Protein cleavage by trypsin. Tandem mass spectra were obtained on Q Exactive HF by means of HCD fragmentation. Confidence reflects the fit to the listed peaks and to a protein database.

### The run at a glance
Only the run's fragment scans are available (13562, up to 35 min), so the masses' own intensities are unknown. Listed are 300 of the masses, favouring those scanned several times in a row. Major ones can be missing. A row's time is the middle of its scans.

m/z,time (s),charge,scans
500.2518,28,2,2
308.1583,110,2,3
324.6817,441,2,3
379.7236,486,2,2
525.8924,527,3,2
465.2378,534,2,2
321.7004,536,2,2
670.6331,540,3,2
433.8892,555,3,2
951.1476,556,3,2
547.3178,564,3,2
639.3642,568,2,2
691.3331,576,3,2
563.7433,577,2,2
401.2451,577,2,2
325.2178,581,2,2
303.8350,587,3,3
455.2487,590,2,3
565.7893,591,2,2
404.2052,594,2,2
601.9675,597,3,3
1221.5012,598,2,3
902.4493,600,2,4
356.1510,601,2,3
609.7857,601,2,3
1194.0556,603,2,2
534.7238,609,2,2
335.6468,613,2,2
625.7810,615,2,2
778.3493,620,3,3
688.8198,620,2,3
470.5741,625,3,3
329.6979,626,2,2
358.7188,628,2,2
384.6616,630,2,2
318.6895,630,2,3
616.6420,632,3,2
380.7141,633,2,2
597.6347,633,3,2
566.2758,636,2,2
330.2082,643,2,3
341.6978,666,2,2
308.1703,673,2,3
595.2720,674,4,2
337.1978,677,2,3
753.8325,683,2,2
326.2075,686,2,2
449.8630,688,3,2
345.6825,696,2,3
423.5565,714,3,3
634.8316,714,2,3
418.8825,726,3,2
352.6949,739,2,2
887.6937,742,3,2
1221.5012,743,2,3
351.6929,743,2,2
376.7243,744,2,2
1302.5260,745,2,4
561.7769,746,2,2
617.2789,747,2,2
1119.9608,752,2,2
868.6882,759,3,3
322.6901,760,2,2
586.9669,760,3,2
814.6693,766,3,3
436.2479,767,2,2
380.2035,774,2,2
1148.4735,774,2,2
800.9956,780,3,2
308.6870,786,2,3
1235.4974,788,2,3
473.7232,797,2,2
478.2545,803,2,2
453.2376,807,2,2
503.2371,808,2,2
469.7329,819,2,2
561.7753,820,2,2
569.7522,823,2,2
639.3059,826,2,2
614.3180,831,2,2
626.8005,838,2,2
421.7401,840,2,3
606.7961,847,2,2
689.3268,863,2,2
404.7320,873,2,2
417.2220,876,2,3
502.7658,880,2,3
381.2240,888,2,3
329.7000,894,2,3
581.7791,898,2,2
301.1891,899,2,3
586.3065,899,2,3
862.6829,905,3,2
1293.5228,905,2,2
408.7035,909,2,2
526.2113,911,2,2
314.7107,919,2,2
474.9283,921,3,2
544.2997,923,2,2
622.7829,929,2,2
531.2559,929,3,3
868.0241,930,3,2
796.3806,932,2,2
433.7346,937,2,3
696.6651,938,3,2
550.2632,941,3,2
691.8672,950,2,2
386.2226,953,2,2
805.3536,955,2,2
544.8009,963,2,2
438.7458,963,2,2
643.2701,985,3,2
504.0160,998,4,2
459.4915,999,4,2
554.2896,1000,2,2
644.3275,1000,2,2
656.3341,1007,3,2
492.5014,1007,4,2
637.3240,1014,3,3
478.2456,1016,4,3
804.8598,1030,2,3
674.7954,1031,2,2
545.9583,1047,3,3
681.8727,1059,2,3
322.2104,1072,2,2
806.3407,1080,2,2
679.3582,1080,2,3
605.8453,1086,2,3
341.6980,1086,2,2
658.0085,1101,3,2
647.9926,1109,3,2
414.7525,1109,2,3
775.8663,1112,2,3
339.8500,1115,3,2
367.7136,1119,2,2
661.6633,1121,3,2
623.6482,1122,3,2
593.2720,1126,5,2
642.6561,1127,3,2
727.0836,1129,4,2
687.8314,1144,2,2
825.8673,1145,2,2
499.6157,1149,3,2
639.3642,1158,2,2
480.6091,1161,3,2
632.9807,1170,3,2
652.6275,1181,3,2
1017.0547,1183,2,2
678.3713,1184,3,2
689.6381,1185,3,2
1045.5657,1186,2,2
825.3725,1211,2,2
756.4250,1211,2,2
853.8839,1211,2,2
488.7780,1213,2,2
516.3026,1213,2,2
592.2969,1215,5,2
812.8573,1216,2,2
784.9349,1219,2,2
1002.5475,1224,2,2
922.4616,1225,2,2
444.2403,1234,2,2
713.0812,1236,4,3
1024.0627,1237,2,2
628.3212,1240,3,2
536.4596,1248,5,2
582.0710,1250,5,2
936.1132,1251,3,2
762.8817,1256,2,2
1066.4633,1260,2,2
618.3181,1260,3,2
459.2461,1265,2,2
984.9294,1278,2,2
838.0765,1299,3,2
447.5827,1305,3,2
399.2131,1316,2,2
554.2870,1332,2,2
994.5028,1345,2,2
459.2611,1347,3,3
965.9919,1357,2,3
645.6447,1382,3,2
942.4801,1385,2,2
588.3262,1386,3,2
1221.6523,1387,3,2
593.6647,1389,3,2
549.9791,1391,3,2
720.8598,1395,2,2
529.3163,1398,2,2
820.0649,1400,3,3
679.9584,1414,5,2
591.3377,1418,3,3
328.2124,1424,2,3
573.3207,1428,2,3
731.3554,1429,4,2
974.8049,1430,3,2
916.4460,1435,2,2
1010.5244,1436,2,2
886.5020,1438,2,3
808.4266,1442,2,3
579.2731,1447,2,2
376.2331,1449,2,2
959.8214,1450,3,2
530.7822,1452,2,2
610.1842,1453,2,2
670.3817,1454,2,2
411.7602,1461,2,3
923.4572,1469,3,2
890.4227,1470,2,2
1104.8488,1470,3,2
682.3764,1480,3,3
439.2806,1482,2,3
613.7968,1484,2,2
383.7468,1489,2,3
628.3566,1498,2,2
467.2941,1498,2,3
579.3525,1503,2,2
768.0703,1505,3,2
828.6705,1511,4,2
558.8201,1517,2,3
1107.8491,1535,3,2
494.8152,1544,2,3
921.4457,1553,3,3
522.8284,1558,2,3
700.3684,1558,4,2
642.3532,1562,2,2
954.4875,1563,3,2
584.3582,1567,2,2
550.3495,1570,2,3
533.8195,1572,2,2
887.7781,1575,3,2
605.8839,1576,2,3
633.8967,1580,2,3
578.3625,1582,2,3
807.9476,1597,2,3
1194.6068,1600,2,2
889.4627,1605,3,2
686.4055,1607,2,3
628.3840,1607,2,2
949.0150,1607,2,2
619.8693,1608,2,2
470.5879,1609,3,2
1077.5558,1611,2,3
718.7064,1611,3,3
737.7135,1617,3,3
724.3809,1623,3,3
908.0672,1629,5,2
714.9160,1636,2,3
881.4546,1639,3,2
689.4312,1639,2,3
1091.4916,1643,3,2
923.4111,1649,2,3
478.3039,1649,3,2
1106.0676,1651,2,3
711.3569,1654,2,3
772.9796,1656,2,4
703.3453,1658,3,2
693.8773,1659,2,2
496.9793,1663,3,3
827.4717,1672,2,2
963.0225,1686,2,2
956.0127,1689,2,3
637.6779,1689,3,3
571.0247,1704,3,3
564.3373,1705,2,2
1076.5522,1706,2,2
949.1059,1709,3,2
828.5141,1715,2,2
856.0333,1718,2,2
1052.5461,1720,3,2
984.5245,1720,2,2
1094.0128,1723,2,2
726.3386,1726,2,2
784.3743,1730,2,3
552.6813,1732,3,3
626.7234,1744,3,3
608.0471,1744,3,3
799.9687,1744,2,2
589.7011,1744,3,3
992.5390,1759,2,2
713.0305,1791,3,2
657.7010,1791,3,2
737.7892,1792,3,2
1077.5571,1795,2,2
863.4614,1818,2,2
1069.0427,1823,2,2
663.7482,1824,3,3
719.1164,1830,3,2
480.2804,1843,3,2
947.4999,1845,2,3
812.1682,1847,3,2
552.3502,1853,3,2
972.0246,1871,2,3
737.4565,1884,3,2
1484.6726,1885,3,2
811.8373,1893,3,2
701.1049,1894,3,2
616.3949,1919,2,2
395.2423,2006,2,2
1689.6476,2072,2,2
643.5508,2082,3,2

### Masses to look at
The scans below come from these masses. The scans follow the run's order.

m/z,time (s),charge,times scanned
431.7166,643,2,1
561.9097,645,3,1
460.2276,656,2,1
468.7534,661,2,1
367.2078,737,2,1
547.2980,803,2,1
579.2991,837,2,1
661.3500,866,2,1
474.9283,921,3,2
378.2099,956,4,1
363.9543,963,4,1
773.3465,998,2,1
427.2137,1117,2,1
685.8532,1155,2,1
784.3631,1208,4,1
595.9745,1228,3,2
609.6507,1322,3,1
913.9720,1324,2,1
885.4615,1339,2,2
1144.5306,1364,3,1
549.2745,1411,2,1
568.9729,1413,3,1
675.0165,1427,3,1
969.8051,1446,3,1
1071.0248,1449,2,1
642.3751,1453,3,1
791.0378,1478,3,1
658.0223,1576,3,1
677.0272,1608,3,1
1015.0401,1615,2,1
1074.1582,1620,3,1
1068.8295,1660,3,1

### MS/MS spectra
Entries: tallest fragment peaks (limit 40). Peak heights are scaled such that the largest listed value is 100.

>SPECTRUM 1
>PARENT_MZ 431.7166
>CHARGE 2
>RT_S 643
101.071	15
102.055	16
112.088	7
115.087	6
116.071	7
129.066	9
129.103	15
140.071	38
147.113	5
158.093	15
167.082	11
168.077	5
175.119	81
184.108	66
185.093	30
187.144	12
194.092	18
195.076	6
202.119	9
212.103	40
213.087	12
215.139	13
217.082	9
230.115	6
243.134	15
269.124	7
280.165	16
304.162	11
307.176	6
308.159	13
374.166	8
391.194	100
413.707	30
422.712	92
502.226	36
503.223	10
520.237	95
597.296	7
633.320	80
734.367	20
Fragment annotation: y(1) = 175.119 | y(2) = 304.162 | y(3) = 391.194 | y(4) = 520.237 | y(5) = 633.320 | y(6) = 734.367 | b(2) = 230.115 | y(1)-NH3 = 158.093 | y(3)-NH3 = 374.166 | y(4)-H2O = 502.226 | y(5)-H2O^2 = 308.159 | b(2)-H2O = 212.103 | b(2)-NH3 = 213.087 | a(1) = 101.071 | a(2) = 202.119 | prec-H2O^2 = 422.712 | int TL-CO = 187.144 | int TL = 215.139 | int ES = 217.082 | int LE = 243.134 | E immonium = 102.055 | R-NH3 immonium = 112.088
Rank 1: QTLESER
Probability: 0.99

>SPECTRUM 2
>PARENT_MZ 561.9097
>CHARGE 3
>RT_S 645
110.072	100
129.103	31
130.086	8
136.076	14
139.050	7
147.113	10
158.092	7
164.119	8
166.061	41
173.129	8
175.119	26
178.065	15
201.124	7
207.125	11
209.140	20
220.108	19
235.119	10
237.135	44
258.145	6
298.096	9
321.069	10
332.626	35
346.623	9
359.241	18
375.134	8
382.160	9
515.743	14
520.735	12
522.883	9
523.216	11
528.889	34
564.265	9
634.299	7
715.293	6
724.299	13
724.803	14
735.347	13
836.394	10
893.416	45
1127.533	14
Fragment annotation: y(1) = 175.119 | y(3) = 359.241 | y(5) = 634.299 | y(6) = 735.347 | y(7) = 836.394 | y(8) = 893.416 | y(9)^2 = 515.743 | y(10) = 1127.533 | y(10)^2 = 564.265 | y(12)^2 = 724.299 | y(13)^3 = 528.889 | b(2) = 237.135 | y(1)-NH3 = 158.092 | y(12)-H2O^2 = 715.293 | a(2) = 209.140 | int PH-CO = 207.125 | int PH = 235.119 | int HC[Carbamidomethyl] = 298.096 | int C[Carbamidomethyl]C[Carbamidomethyl] = 321.069 | H immonium = 110.072 | y(12)^2+i = 724.803
Rank 1: VHC[Carbamidomethyl]C[Carbamidomethyl]PHGTTC[Carbamidomethyl]DLAR
Probability: 0.99

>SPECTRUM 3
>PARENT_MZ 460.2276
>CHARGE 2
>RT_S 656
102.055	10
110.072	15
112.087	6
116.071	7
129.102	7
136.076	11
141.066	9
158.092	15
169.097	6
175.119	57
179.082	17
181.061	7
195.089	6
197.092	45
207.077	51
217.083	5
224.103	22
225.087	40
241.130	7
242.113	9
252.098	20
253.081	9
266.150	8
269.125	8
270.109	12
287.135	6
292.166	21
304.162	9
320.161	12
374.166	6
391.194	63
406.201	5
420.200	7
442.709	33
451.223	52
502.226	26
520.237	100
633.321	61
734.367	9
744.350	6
Relative to scan 1, the neutral mass is about 57.02 Da heavier. Recurring here: that scan's y(1), y(2), y(3), y(4), y(5) and y(6). Moved by the same mass: that scan's b(2) to 287.135.
Fragment annotation: y(1) = 175.119 | y(2) = 304.162 | y(3) = 391.194 | y(4) = 520.237 | y(5) = 633.321 | y(6) = 734.367 | b(2) = 287.135 | y(3)-NH3 = 374.166 | y(4)-H2O = 502.226 | b(2)-H2O = 269.125 | b(2)-NH3 = 270.109 | a(1) = 158.092 | prec-H2O^2 = 451.223 | int ES = 217.083 | E immonium = 102.055 | R-NH3 immonium = 112.087
Rank 1: [Carbamidomethyl]-QTLESER
Probability: 0.90

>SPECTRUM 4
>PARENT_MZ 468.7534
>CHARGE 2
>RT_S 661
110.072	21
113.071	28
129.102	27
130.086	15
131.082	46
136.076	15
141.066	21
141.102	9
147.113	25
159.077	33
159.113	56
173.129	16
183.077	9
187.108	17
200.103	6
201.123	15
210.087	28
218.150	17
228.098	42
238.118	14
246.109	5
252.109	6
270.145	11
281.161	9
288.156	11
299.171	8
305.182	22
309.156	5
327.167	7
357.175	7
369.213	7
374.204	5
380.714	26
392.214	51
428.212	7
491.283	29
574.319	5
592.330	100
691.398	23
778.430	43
Fragment annotation: y(1) = 147.113 | y(2) = 218.150 | y(3) = 305.182 | y(5) = 491.283 | y(7) = 691.398 | y(8) = 778.430 | b(1) = 159.077 | b(2) = 246.109 | y(1)-H2O = 129.102 | y(1)-NH3 = 130.086 | y(2)-NH3 = 201.123 | y(3)-NH3 = 288.156 | y(8)-H2O^2 = 380.714 | b(2)-H2O = 228.098 | b(4)-H2O = 428.212 | a(1) = 131.082 | int SV-CO = 159.113 | int SV = 187.108
Rank 1: [Carbamidomethyl]-TSLSSVSAK
Probability: 0.85
Alternative assignments: none of these (0.15)

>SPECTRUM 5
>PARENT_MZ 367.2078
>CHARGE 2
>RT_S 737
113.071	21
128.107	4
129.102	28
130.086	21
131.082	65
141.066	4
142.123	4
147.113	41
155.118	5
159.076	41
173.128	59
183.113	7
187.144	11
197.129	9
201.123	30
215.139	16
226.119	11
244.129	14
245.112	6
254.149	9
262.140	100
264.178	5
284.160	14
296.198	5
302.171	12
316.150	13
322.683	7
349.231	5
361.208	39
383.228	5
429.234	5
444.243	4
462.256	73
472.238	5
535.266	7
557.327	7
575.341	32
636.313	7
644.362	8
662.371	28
Fragment annotation: y(1) = 147.113 | y(2) = 262.140 | y(3) = 361.208 | y(4) = 462.256 | y(5) = 575.341 | y(6) = 662.371 | b(2) = 159.076 | y(1)-H2O = 129.102 | y(1)-NH3 = 130.086 | y(2)-H2O = 244.129 | y(2)-NH3 = 245.112 | y(4)-H2O = 444.243 | y(5)-H2O = 557.327 | y(6)-H2O = 644.362 | y(6)-H2O^2 = 322.683 | b(2)-H2O = 141.066 | b(3)-H2O = 254.149 | a(2) = 131.082 | int SL-CO = 173.128 | int SL-H2O = 183.113 | int LT-CO = 187.144 | int LT-H2O = 197.129 | int SL = 201.123 | int LT = 215.139 | int SLT-H2O = 284.160 | int SLT = 302.171 | int TVD = 316.150 | int LTVD = 429.234
Rank 1: ASLTVDK
Probability: 0.99

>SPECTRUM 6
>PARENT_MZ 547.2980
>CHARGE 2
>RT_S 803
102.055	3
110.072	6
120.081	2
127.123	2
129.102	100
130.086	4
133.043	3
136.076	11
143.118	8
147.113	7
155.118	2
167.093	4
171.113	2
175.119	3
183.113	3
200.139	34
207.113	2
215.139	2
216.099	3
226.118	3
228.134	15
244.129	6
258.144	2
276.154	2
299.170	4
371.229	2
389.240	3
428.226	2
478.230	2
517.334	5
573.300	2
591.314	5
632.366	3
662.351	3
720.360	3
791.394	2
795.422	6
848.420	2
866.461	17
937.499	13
Fragment annotation: y(1) = 147.113 | y(2) = 276.154 | y(3) = 389.240 | y(4) = 517.334 | y(5) = 632.366 | y(6) = 795.422 | y(7) = 866.461 | y(8) = 937.499 | b(2) = 228.134 | b(3) = 299.170 | y(1)-NH3 = 130.086 | y(2)-H2O = 258.144 | y(3)-H2O = 371.229 | a(1) = 129.102 | a(2) = 200.139 | int DK = 244.129 | int AYDK = 478.230 | E immonium = 102.055 | Y immonium = 136.076
Rank 1: [Carbamidomethyl]-VAAYDKLEK
Probability: 0.85
Alternative assignments: none of these (0.15)

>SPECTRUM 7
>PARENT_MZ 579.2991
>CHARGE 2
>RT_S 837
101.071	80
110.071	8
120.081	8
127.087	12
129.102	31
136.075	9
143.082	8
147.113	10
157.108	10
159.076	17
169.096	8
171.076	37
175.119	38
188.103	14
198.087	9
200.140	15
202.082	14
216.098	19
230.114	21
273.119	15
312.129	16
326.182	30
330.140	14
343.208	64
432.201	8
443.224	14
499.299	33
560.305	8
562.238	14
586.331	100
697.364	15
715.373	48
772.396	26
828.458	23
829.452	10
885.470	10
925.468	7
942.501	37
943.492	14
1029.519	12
Fragment annotation: y(1) = 175.119 | y(3) = 343.208 | y(5) = 499.299 | y(6) = 586.331 | y(7) = 715.373 | y(8) = 828.458 | y(9) = 942.501 | b(2) = 216.098 | b(3) = 330.140 | b(4) = 443.224 | y(1)-H2O = 157.108 | y(3)-NH3 = 326.182 | y(7)-H2O = 697.364 | y(9)-NH3 = 925.468 | b(2)-H2O = 198.087 | b(3)-H2O = 312.129 | a(1) = 101.071 | a(2) = 188.103 | int PA = 169.096 | int SN = 202.082
Rank 1: [Carbamidomethyl]-ASNLESGVPAR
Probability: 0.70
Alternative assignments: none of these (0.30)

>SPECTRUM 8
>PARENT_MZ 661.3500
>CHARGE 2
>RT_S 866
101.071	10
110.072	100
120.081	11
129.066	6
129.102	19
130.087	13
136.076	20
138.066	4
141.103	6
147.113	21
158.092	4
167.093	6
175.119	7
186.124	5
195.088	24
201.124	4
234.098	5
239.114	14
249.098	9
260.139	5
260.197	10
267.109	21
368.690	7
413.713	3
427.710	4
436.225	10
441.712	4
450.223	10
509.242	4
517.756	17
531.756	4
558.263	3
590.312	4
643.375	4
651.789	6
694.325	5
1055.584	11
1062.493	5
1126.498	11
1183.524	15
Fragment annotation: y(1) = 147.113 | y(2) = 260.197 | y(8) = 1055.584 | b(2) = 267.109 | b(6)^2 = 368.690 | b(7)^2 = 450.223 | b(8) = 1062.493 | b(8)^2 = 531.756 | y(1)-H2O = 129.102 | y(1)-NH3 = 130.087 | b(2)-H2O = 249.098 | b(7)-NH3^2 = 441.712 | a(2) = 239.114 | H immonium = 110.072 | Y immonium = 136.076
Rank 1: HEGLK[Carbamidomethyl]NYYLK
Probability: 0.70
Alternative assignments: none of these (0.30)

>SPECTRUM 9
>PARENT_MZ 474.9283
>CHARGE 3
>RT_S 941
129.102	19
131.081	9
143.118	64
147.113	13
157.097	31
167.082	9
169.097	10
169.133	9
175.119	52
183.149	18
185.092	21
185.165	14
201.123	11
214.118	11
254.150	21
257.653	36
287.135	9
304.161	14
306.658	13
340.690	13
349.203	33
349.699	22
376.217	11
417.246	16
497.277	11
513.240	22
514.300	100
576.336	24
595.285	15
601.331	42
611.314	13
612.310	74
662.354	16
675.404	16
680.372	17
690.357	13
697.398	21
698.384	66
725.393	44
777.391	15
Fragment annotation: y(1) = 175.119 | y(2) = 304.161 | y(3) = 417.246 | y(4) = 514.300 | y(4)^2 = 257.653 | y(11)^2 = 662.354 | b(2) = 214.118 | y(2)-NH3 = 287.135 | y(4)-NH3 = 497.277
Rank 1: VNNK[Carbamidomethyl]DLPAPIER
Probability: 0.30
Alternative assignments: VNNKD[Carbamidomethyl]LPAPIER (0.30); [Carbamidomethyl]-VNNKDLPAPIER (0.10); none of these (0.30)

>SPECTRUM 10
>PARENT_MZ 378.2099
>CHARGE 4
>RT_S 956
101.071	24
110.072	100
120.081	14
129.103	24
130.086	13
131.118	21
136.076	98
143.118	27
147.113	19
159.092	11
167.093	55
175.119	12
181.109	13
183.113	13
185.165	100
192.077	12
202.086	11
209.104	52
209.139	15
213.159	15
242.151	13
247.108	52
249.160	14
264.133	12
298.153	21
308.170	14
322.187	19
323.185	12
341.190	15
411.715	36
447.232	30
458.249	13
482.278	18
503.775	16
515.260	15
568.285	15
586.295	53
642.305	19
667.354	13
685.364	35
Fragment annotation: y(1) = 147.113 | y(2) = 341.190 | y(4) = 515.260 | y(5) = 586.295 | y(6) = 685.364 | y(7)^2 = 411.715 | y(8)^2 = 447.232 | y(9)^2 = 503.775 | b(2) = 213.159 | y(1)-H2O = 129.103 | y(1)-NH3 = 130.086 | y(2)-H2O = 323.185 | y(5)-H2O = 568.285 | y(6)-H2O = 667.354 | a(2) = 185.165 | int AH-CO = 181.109 | int AH = 209.104 | int IQ = 242.151 | int AHV = 308.170 | int LAH = 322.187 | Q immonium = 101.071 | H immonium = 110.072 | Y immonium = 136.076
Rank 1: VIQYLAHVASSH[Carbamidomethyl]K
Probability: 0.90

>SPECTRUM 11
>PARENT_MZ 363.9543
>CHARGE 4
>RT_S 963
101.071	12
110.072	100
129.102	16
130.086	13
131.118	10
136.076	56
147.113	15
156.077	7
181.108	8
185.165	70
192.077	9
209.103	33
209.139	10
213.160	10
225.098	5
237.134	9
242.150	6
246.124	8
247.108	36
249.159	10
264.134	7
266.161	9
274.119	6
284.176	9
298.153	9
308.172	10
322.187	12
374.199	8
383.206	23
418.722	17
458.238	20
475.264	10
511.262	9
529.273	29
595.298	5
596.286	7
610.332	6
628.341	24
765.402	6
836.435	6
Relative to scan 10, the neutral mass is about 57.02 Da lighter. Recurring here: that scan's b(2) and y(1). Moved by the same mass, divided by the ion's charge: that scan's y(4) to 458.238, y(5) to 529.273, y(6) to 628.341, y(7)^2 to 383.206, y(8)^2 to 418.722.
Fragment annotation: y(1) = 147.113 | y(4) = 458.238 | y(5) = 529.273 | y(6) = 628.341 | y(7) = 765.402 | y(7)^2 = 383.206 | y(8) = 836.435 | y(8)^2 = 418.722 | y(9)^2 = 475.264 | b(2) = 213.160 | y(1)-H2O = 129.102 | y(1)-NH3 = 130.086 | y(2)-H2O = 266.161 | y(5)-H2O = 511.262 | y(6)-H2O = 610.332 | y(7)-H2O^2 = 374.199 | a(2) = 185.165 | int AH-CO = 181.108 | int AH = 209.103 | int HV-CO = 209.139 | int SH = 225.098 | int HV = 237.134 | int IQ = 242.150 | int AHV = 308.172 | int LAH = 322.187 | Q immonium = 101.071 | H immonium = 110.072 | Y immonium = 136.076
Rank 1: VIQYLAHVASSHK
Probability: 0.99

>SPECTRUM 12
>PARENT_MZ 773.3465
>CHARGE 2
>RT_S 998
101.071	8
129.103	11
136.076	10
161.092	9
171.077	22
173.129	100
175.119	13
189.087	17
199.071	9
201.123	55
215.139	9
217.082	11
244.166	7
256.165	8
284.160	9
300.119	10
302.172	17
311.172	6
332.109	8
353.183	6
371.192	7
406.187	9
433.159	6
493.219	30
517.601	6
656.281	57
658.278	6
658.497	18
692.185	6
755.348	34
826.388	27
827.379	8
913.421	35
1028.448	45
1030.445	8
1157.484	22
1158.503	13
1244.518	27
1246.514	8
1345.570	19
Fragment annotation: y(1) = 175.119 | y(3) = 406.187 | y(4) = 493.219 | y(5) = 656.281 | y(6) = 755.348 | y(7) = 826.388 | y(8) = 913.421 | y(9) = 1028.448 | y(10) = 1157.484 | y(11) = 1244.518 | y(12) = 1345.570 | b(2) = 201.123 | b(3) = 302.172 | b(3)-H2O = 284.160 | b(4)-H2O = 371.192 | a(2) = 173.129 | int TS-CO = 161.092 | int TS-H2O = 171.077 | int TS = 189.087 | int SE-H2O = 199.071 | int LT = 215.139 | int SE = 217.082 | int SED = 332.109 | int TSED = 433.159 | Y immonium = 136.076
Rank 1: SLTSEDSAVYSC[Carbamidomethyl]AR
Probability: 0.75
Alternative assignments: none of these (0.25)

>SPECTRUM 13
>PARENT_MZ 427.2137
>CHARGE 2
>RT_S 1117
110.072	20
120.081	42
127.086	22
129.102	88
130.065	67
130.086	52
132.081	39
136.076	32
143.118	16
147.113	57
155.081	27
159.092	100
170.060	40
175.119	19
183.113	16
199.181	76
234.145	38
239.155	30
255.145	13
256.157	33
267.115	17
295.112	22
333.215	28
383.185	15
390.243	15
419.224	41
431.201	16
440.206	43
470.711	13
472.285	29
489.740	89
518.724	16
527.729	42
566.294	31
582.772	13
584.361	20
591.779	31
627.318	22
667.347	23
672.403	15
Fragment annotation: y(1) = 147.113 | y(5) = 419.224 | y(6) = 566.294 | y(7) = 667.347 | y(1)-H2O = 129.102 | y(1)-NH3 = 130.086 | F immonium = 120.081 | W immonium = 159.092
Rank 1: WTFGGGTK
Probability: 0.95

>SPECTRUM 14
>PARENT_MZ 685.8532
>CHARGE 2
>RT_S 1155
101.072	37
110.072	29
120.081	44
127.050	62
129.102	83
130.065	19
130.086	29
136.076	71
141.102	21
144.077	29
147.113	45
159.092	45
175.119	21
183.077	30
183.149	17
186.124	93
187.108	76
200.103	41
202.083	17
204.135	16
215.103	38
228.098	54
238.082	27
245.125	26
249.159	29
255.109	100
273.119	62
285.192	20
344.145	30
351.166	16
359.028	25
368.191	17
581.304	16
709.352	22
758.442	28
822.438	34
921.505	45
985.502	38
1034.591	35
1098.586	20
Fragment annotation: y(1) = 147.113 | y(6) = 709.352 | y(7) = 822.438 | y(8) = 985.502 | y(9) = 1098.586 | b(2) = 273.119 | y(1)-H2O = 129.102 | y(1)-NH3 = 130.086 | y(7)-CH4SO = 758.442 | y(8)-CH4SO = 921.505 | y(9)-CH4SO = 1034.591 | b(2)-H2O = 255.109 | b(3)-H2O = 368.191 | a(1) = 144.077 | a(2) = 245.125 | Q immonium = 101.072 | Y immonium = 136.076
Rank 1: [Carbamidomethyl]-NTLYLQM[Oxidation]SSLK
Probability: 0.65
Alternative assignments: none of these (0.35)

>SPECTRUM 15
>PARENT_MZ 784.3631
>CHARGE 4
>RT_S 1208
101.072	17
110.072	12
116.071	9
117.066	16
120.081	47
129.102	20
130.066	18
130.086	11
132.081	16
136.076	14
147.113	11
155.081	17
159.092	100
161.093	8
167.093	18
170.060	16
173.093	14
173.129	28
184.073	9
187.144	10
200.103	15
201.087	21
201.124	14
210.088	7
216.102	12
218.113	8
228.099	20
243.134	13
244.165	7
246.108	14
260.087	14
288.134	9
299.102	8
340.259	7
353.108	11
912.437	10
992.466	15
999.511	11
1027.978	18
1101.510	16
Fragment annotation: no ion series assigned
Rank 1: no peptide assigned

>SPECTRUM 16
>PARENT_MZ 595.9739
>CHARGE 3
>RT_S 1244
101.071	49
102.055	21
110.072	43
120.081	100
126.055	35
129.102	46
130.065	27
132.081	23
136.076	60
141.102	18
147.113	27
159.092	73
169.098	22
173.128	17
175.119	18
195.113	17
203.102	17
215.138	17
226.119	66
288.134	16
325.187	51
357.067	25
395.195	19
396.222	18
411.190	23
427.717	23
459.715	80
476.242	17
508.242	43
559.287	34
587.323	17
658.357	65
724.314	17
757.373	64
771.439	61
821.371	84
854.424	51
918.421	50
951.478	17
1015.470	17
Fragment annotation: y(1) = 147.113 | y(3) = 395.195 | y(6) = 724.314 | y(7) = 821.371 | y(7)^2 = 411.190 | y(8) = 918.421 | y(8)^2 = 459.715 | y(9) = 1015.470 | y(9)^2 = 508.242 | b(2) = 169.098 | b(4) = 396.222 | b(5) = 559.287 | b(6) = 658.357 | b(7) = 771.439 | y(1)-H2O = 129.102 | y(7)-CH4SO = 757.373 | y(8)-CH4SO = 854.424 | y(8)-CH4SO^2 = 427.717 | y(9)-CH4SO = 951.478 | y(9)-CH4SO^2 = 476.242 | a(2) = 141.102 | int PP = 195.113 | int PQ = 226.119 | int PQV = 325.187 | int PQVYV = 587.323 | Q immonium = 101.071 | E immonium = 102.055 | Y immonium = 136.076
Rank 1: APQVYVLPPPAEEM[Oxidation]TK
Probability: 0.99

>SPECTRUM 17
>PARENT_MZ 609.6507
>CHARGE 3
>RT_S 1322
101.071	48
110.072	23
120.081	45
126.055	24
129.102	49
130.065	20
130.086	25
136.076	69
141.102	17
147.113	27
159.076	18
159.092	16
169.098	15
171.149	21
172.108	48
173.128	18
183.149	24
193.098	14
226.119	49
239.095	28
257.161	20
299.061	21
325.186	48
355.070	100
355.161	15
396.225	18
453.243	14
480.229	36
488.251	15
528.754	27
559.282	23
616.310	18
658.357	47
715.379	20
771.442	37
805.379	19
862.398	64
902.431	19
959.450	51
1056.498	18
Fragment annotation: y(1) = 147.113 | y(7) = 862.398 | y(8) = 959.450 | y(8)^2 = 480.229 | y(9) = 1056.498 | y(9)^2 = 528.754 | b(2) = 169.098 | b(4) = 396.225 | b(5) = 559.282 | b(6) = 658.357 | b(7) = 771.442 | y(1)-H2O = 129.102 | y(1)-NH3 = 130.086 | a(2) = 141.102 | int PQV = 325.186 | int PAE[Carbamidomethyl] = 355.161 | int PQVY = 488.251 | Q immonium = 101.071 | Y immonium = 136.076
Rank 1: APQVYVLPPPAE[Carbamidomethyl]EMTK
Probability: 0.30
Alternative assignments: APQVYVLPPPAEE[Carbamidomethyl]MTK (0.30); APQVYVLPPPAEEM[Carbamidomethyl]TK (0.10); none of these (0.30)

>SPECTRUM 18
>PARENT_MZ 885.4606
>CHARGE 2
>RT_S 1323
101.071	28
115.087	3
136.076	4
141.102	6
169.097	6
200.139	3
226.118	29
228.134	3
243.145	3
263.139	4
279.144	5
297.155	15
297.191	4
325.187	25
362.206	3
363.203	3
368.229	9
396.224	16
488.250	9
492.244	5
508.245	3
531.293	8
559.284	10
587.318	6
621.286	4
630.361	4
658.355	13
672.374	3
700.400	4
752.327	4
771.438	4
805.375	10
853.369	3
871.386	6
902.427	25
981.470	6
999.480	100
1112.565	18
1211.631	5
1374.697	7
Compared with scan 16, the neutral mass is about 15.99 Da lighter. Shared peaks include scan 16's b(2), b(4), b(5), b(6) and b(7). Moved by the same mass: scan 16's y(7) to 805.375, y(8) to 902.427, y(9) to 999.480.
Fragment annotation: y(4) = 508.245 | y(7) = 805.375 | y(8) = 902.427 | y(9) = 999.480 | y(10) = 1112.565 | y(11) = 1211.631 | y(12) = 1374.697 | b(2) = 169.097 | b(3) = 297.155 | b(4) = 396.224 | b(5) = 559.284 | b(6) = 658.355 | b(7) = 771.438 | y(9)-H2O = 981.470 | b(3)-H2O = 279.144 | a(2) = 141.102 | a(4) = 368.229 | a(5) = 531.293 | a(6) = 630.361 | int QV-CO = 200.139 | int PQ = 226.118 | int QV = 228.134 | int VY = 263.139 | int PQV = 325.187 | int VYV = 362.206 | int PPPA = 363.203 | int PQVY = 488.250 | int PPPAE = 492.244 | int PQVYV = 587.318 | int PPPAEE = 621.286 | int PQVYVL = 700.400 | Q immonium = 101.071 | Y immonium = 136.076
Rank 1: APQVYVLPPPAEEMTK
Probability: 0.99

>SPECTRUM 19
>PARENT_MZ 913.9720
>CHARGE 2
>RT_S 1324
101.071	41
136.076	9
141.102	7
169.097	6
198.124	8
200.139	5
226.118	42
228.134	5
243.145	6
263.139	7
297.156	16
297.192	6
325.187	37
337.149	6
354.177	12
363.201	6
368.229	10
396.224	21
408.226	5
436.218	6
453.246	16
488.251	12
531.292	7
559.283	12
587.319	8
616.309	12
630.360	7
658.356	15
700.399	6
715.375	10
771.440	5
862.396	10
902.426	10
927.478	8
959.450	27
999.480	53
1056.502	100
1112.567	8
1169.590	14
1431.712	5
Fragment annotation: no ion series assigned
Rank 1: unknown

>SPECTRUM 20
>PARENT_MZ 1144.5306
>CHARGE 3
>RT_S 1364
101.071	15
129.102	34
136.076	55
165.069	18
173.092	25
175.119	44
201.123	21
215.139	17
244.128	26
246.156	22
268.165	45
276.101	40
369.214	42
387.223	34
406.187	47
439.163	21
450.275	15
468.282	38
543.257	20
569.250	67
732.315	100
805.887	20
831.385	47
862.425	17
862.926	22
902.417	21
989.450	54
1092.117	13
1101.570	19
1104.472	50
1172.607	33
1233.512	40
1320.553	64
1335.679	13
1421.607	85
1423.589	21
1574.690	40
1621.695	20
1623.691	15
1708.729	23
Fragment annotation: y(1) = 175.119 | y(2) = 246.156 | y(3) = 406.187 | y(4) = 569.250 | y(5) = 732.315 | y(6) = 831.385 | y(7) = 902.417 | y(8) = 989.450 | y(9) = 1104.472 | y(10) = 1233.512 | y(11) = 1320.553 | y(12) = 1421.607 | y(14) = 1621.695 | y(15) = 1708.729 | b(2) = 173.092 | b(4) = 387.223 | b(11) = 1101.570 | b(12) = 1172.607 | b(13) = 1335.679 | b(15)^2 = 805.887 | b(16)^2 = 862.425 | b(3)-H2O = 268.165 | b(4)-H2O = 369.214 | b(5)-H2O = 468.282 | int TV = 201.123 | int TL = 215.139 | int DK = 244.128 | int M[Oxidation]Q = 276.101 | int YM[Oxidation]Q = 439.163 | Q immonium = 101.071 | Y immonium = 136.076 | b(16)^2+i = 862.926
Rank 1: ATLTVDKPSSTAYM[Oxidation]QLSSLTSEDSAVYYC[Carbamidomethyl]AR
Probability: 0.90

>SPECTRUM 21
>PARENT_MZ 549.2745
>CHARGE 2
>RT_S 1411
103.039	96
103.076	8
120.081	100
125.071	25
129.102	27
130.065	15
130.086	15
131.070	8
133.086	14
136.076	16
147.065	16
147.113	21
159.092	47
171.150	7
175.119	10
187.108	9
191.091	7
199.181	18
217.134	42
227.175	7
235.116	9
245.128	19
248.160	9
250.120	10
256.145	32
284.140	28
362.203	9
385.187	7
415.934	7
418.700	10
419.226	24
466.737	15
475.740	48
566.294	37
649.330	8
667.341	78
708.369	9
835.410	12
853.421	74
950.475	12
Compared with scan 13, the neutral mass is about 244.12 Da heavier. Recurring here: that scan's y(1), y(5), y(6) and y(7).
Fragment annotation: y(1) = 147.113 | y(2) = 248.160 | y(4) = 362.203 | y(5) = 419.226 | y(6) = 566.294 | y(7) = 667.341 | y(8) = 853.421 | y(9) = 950.475 | y(9)^2 = 475.740 | b(2) = 245.128 | y(1)-H2O = 129.102 | y(1)-NH3 = 130.086 | y(7)-H2O = 649.330 | y(8)-H2O = 835.410 | y(8)-NH3^2 = 418.700 | y(9)-H2O^2 = 466.737 | a(2) = 217.134 | int PW-CO = 256.145 | int PW = 284.140 | int PWT = 385.187 | F immonium = 120.081 | W immonium = 159.092
Rank 1: FPWTFGGGTK
Probability: 0.99

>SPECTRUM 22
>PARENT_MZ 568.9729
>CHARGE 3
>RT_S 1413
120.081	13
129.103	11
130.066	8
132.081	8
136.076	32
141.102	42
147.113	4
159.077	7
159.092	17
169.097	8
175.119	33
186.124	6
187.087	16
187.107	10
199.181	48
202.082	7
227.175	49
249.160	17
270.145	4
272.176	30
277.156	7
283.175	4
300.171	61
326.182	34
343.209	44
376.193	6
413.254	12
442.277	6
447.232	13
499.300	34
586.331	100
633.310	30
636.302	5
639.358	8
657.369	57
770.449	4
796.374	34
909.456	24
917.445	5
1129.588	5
Fragment annotation: y(1) = 175.119 | y(3) = 343.209 | y(4) = 442.277 | y(5) = 499.300 | y(6) = 586.331 | y(7) = 657.369 | y(8) = 770.449 | y(12) = 1129.588 | b(2) = 300.171 | b(3) = 413.254 | y(3)-NH3 = 326.182 | y(7)-H2O = 639.358 | b(8)-H2O = 917.445 | a(2) = 272.176 | int PA-CO = 141.102 | int GT = 159.077 | int PA = 169.097 | int SN = 202.082 | int IY-CO = 249.160 | int IY = 277.156 | Y immonium = 136.076 | W immonium = 159.092
Rank 1: LWIYGTSNLASGVPAR
Probability: 0.99

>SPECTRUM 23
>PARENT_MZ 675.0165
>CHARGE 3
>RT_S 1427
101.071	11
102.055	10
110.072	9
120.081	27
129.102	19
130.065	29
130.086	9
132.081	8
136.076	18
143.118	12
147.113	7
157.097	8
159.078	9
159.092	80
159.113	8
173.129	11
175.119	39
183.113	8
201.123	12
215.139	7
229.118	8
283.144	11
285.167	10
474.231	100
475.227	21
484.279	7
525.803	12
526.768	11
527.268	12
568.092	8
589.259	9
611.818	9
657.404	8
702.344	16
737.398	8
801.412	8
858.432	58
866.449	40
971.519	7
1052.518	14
Fragment annotation: y(7) = 589.259 | y(8) = 702.344 | y(9) = 801.412 | y(10) = 858.432 | y(11) = 971.519 | b(2) = 285.167 | b(7) = 737.398 | b(8) = 866.449 | b(9) = 1052.518 | b(9)^2 = 526.768 | b(11)^2 = 611.818 | y(1)-H2O = 102.055 | y(2)-H2O = 159.078 | a(1) = 101.071 | int GV-CO = 129.102 | int GV = 157.097 | W immonium = 159.092 | b(9)^2+i = 527.268
Rank 1: QRPGQGLEWIGVINPGSGGT
Probability: 0.90

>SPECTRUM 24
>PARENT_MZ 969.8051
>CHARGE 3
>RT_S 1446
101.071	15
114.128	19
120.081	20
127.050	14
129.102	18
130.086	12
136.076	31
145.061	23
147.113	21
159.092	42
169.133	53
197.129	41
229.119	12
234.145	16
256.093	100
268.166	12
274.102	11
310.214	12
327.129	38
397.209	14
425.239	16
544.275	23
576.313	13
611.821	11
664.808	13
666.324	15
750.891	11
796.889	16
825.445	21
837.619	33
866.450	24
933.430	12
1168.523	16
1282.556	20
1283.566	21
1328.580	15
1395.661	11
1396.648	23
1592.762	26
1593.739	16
Fragment annotation: y(1) = 147.113 | y(5) = 666.324 | y(11)^2 = 664.808 | b(8) = 866.450 | b(11)^2 = 611.821 | y(1)-H2O = 129.102 | y(1)-NH3 = 130.086 | a(1) = 101.071 | Y immonium = 136.076 | W immonium = 159.092
Rank 1: QRPGQGLEWIGEIDPSDSYLNYNQK
Probability: 0.40
Alternative assignments: none of these (0.60)

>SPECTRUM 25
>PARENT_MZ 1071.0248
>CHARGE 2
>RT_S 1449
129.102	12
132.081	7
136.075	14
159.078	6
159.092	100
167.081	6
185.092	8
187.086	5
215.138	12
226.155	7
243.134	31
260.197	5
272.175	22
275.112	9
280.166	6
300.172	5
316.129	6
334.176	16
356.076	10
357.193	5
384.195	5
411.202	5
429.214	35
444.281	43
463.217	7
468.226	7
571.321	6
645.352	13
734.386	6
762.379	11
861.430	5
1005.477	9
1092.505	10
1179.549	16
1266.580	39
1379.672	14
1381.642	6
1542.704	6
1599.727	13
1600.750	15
Fragment annotation: y(2) = 260.197 | y(4) = 444.281 | y(6) = 645.352 | y(8) = 861.430 | y(10) = 1005.477 | y(11) = 1092.505 | y(12) = 1179.549 | y(13) = 1266.580 | y(14) = 1379.672 | y(15) = 1542.704 | y(16) = 1599.727 | b(2) = 243.134 | b(3) = 429.214 | b(6) = 762.379 | b(13) = 1381.642 | y(1)-H2O = 129.102 | b(3)-H2O = 411.202 | a(2) = 215.138 | a(6) = 734.386 | int PS-H2O = 167.081 | int PS = 185.092 | int WI-CO = 272.175 | int WI = 300.172 | int EW = 316.129 | int IGY = 334.176 | int WIG = 357.193 | Y immonium = 136.075 | W immonium = 159.092
Rank 1: LEWIGYISSSGSTDSNPSLK
Probability: 0.99

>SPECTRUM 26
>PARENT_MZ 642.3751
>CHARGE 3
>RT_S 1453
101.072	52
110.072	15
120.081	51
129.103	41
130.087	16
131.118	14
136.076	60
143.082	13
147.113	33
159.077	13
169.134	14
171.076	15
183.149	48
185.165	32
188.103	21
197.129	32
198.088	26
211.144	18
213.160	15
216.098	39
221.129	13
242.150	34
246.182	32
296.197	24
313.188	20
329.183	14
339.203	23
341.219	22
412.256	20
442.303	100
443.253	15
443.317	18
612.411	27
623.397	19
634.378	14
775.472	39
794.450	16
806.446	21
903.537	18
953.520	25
Fragment annotation: y(1) = 147.113 | y(2) = 246.182 | y(4) = 442.303 | y(6) = 612.411 | y(7) = 775.472 | y(8) = 903.537 | b(2) = 213.160 | b(3) = 341.219 | b(4) = 412.256 | y(1)-H2O = 129.103 | y(1)-NH3 = 130.087 | b(8)-H2O = 794.450 | a(2) = 185.165 | int ALG = 242.150 | int VPV = 296.197 | int LQA = 313.188 | int PIQ = 339.203 | Q immonium = 101.072 | Y immonium = 136.076
Rank 1: VLQALGTEPIQYAVPVVK
Probability: 0.99

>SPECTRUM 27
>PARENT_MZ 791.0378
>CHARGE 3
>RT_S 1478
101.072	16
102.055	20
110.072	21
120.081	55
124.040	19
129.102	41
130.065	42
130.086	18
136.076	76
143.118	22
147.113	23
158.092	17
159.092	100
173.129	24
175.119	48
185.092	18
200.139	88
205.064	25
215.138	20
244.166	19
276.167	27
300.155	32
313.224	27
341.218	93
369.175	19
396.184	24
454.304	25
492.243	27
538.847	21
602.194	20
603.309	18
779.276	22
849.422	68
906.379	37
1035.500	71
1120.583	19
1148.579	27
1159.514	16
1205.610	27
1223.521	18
Fragment annotation: y(1) = 175.119 | y(2) = 276.167 | y(4) = 492.243 | y(7)^2 = 396.184 | y(8) = 906.379 | y(11) = 1223.521 | b(8) = 849.422 | b(9) = 1035.500 | b(10) = 1148.579 | b(11) = 1205.610 | b(11)^2 = 603.309 | y(1)-NH3 = 158.092 | int GLE = 300.155 | Q immonium = 101.072 | E immonium = 102.055 | W immonium = 159.092
Rank 1: [Gln->pyro-Glu]-QRPGQGLEWIGM[Oxidation]IDPSDSETR
Probability: 0.90

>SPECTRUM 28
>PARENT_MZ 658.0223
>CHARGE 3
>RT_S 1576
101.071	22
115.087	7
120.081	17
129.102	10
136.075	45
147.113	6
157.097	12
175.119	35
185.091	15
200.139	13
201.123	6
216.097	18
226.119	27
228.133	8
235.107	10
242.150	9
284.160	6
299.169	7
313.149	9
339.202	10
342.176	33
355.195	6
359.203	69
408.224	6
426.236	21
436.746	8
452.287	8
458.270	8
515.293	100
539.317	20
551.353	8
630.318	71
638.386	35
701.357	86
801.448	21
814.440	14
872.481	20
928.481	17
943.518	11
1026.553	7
Fragment annotation: y(1) = 175.119 | y(3) = 359.203 | y(4) = 458.270 | y(5) = 515.293 | y(6) = 630.318 | y(7) = 701.357 | y(8) = 814.440 | y(9) = 928.481 | b(2) = 185.091 | b(3) = 313.149 | b(4) = 426.236 | b(5) = 539.317 | b(6) = 638.386 | b(7) = 801.448 | b(8) = 872.481 | b(9) = 943.518 | y(3)-NH3 = 342.176 | b(4)-H2O = 408.224 | b(10)-H2O = 1026.553 | a(2) = 157.097 | int NL-CO = 200.139 | int TN = 216.097 | int PQ = 226.119 | int NL = 228.133 | int YA = 235.107 | int QL = 242.150 | int VPS = 284.160 | int NLA = 299.169 | int PQL = 339.202 | int PQLL = 452.287 | int PQLLV = 551.353 | Q immonium = 101.071 | Y immonium = 136.075
Rank 1: SPQLLVYAATNLADGVPSR
Probability: 0.99

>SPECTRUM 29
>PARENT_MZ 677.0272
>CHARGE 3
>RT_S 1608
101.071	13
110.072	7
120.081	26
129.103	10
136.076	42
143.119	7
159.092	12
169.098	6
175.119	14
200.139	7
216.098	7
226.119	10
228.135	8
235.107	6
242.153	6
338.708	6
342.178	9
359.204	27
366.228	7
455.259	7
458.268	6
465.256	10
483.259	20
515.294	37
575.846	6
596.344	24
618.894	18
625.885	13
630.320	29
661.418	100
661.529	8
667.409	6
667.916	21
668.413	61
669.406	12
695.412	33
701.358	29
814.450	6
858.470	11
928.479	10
Against scan 28, the neutral mass is about 57.01 Da heavier. Shared peaks include scan 28's y(1), y(3), y(4), y(5), y(6), y(7), y(8) and y(9). Shifted by that mass: that scan's b(4) to 483.259, b(5) to 596.344, b(6) to 695.412, b(7) to 858.470.
Fragment annotation: y(1) = 175.119 | y(3) = 359.204 | y(4) = 458.268 | y(5) = 515.294 | y(6) = 630.320 | y(7) = 701.358 | y(8) = 814.450 | y(9) = 928.479 | b(4) = 483.259 | b(5) = 596.344 | b(6) = 695.412 | b(7) = 858.470 | a(3) = 342.178 | a(4) = 455.259 | int NL-CO = 200.139 | int TN = 216.098 | int PQ = 226.119 | int NL = 228.135 | int YA = 235.107 | Q immonium = 101.071 | Y immonium = 136.076
Rank 1: [Carbamidomethyl]-SPQLLVYAATNLADGVPSR
Probability: 0.65
Alternative assignments: none of these (0.35)

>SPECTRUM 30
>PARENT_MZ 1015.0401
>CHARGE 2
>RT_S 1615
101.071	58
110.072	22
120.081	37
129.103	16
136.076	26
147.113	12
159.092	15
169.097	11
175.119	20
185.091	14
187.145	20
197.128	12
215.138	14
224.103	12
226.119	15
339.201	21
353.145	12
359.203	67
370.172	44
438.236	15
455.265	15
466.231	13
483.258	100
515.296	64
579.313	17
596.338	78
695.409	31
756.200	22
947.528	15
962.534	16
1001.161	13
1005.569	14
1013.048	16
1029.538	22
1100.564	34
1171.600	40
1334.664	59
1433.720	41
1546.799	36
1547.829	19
Relative to scan 28, this peptide measures about 57.02 Da heavier. The peaks in common include that scan's y(1), y(3) and y(5). Shifted by that mass: that scan's b(3) to 370.172, b(4) to 483.258, b(5) to 596.338, b(6) to 695.409.
Fragment annotation: y(1) = 175.119 | y(3) = 359.203 | y(5) = 515.296 | y(10) = 1029.538 | y(11) = 1100.564 | y(12) = 1171.600 | y(13) = 1334.664 | y(14) = 1433.720 | y(15) = 1546.799 | b(3) = 370.172 | b(4) = 483.258 | b(5) = 596.338 | b(6) = 695.409 | b(2)-H2O = 224.103 | b(3)-NH3 = 353.145 | b(4)-NH3 = 466.231 | b(5)-NH3 = 579.313 | int PS = 185.091 | int VP = 197.128 | int PQ = 226.119 | int PQL = 339.201 | Q immonium = 101.071 | Y immonium = 136.076
Rank 1: [Carbamidomethyl]-SPQLLVYAATNLADGVPSR
Probability: 0.65
Alternative assignments: none of these (0.35)

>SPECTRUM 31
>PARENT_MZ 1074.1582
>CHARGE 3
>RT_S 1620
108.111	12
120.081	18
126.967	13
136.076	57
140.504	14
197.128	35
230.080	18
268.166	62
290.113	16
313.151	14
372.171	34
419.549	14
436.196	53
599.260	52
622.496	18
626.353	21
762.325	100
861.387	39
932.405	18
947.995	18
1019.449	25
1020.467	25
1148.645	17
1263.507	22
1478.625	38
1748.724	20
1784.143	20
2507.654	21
Fragment annotation: y(3) = 436.196 | y(4) = 599.260 | y(5) = 762.325 | y(6) = 861.387 | y(8) = 1019.449 | y(10) = 1263.507 | y(12) = 1478.625 | y(15)-NH3 = 1748.724 | b(2)-H2O = 197.128 | b(3)-H2O = 268.166 | b(7)-H2O = 626.353 | Y immonium = 136.076
Rank 1: LTAVTSASTAYM[Oxidation]ELSSLTNEDSAVYYC[Carbamidomethyl]TR
Probability: 0.90

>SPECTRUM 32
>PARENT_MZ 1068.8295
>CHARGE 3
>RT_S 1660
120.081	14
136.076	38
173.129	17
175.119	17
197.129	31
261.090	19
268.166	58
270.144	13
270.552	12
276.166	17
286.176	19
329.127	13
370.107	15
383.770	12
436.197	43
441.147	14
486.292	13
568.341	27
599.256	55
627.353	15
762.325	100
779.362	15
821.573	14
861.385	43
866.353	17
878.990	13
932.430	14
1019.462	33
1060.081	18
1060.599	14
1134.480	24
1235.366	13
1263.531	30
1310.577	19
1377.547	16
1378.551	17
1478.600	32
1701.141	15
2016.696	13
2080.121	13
Compared with scan 31, this peptide measures about 15.99 Da lighter. Shared peaks include that scan's y(3), y(4), y(5), y(6), y(8) and y(10).
Fragment annotation: y(1) = 175.119 | y(2) = 276.166 | y(3) = 436.197 | y(4) = 599.256 | y(5) = 762.325 | y(6) = 861.385 | y(7) = 932.430 | y(8) = 1019.462 | y(9) = 1134.480 | y(10) = 1263.531 | b(3) = 286.176 | b(5) = 486.292 | b(2)-H2O = 197.129 | b(3)-H2O = 268.166 | int ME = 261.090 | Y immonium = 136.076
Rank 1: LTAVTSASTAYMELSSLTNEDSAVYYC[Carbamidomethyl]TR
Probability: 0.99

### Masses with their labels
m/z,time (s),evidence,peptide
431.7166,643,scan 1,QTLESER
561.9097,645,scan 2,VHC[Carbamidomethyl]C[Carbamidomethyl]PHGTTC[Carbamidomethyl]DLAR
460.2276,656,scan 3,[Carbamidomethyl]-QTLESER
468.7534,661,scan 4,[Carbamidomethyl]-TSLSSVSAK
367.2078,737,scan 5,ASLTVDK
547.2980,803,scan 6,[Carbamidomethyl]-VAAYDKLEK
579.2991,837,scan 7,[Carbamidomethyl]-ASNLESGVPAR (uncertain)
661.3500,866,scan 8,HEGLK[Carbamidomethyl]NYYLK (uncertain)
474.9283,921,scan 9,VNNK[Carbamidomethyl]DLPAPIER (only a guess)
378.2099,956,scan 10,VIQYLAHVASSH[Carbamidomethyl]K
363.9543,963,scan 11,VIQYLAHVASSHK
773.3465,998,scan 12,SLTSEDSAVYSC[Carbamidomethyl]AR (uncertain)
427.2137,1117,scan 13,WTFGGGTK
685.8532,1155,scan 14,[Carbamidomethyl]-NTLYLQM[Oxidation]SSLK (uncertain)
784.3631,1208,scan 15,not assigned
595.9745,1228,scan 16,APQVYVLPPPAEEM[Oxidation]TK
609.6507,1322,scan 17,APQVYVLPPPAE[Carbamidomethyl]EMTK (only a guess)
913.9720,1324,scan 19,not assigned
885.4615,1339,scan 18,APQVYVLPPPAEEMTK
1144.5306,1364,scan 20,ATLTVDKPSSTAYM[Oxidation]QLSSLTSEDSAVYYC[Carbamidomethyl]AR
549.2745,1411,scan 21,FPWTFGGGTK
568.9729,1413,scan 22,LWIYGTSNLASGVPAR
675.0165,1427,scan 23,QRPGQGLEWIGVINPGSGGT
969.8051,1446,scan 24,QRPGQGLEWIGEIDPSDSYLNYNQK (only a guess)
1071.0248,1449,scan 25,LEWIGYISSSGSTDSNPSLK
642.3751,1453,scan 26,VLQALGTEPIQYAVPVVK
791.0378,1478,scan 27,[Gln->pyro-Glu]-QRPGQGLEWIGM[Oxidation]IDPSDSETR
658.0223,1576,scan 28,SPQLLVYAATNLADGVPSR
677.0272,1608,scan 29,[Carbamidomethyl]-SPQLLVYAATNLADGVPSR (uncertain)
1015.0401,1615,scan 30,[Carbamidomethyl]-SPQLLVYAATNLADGVPSR (uncertain)
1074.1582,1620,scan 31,LTAVTSASTAYM[Oxidation]ELSSLTNEDSAVYYC[Carbamidomethyl]TR
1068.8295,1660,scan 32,LTAVTSASTAYMELSSLTNEDSAVYYC[Carbamidomethyl]TR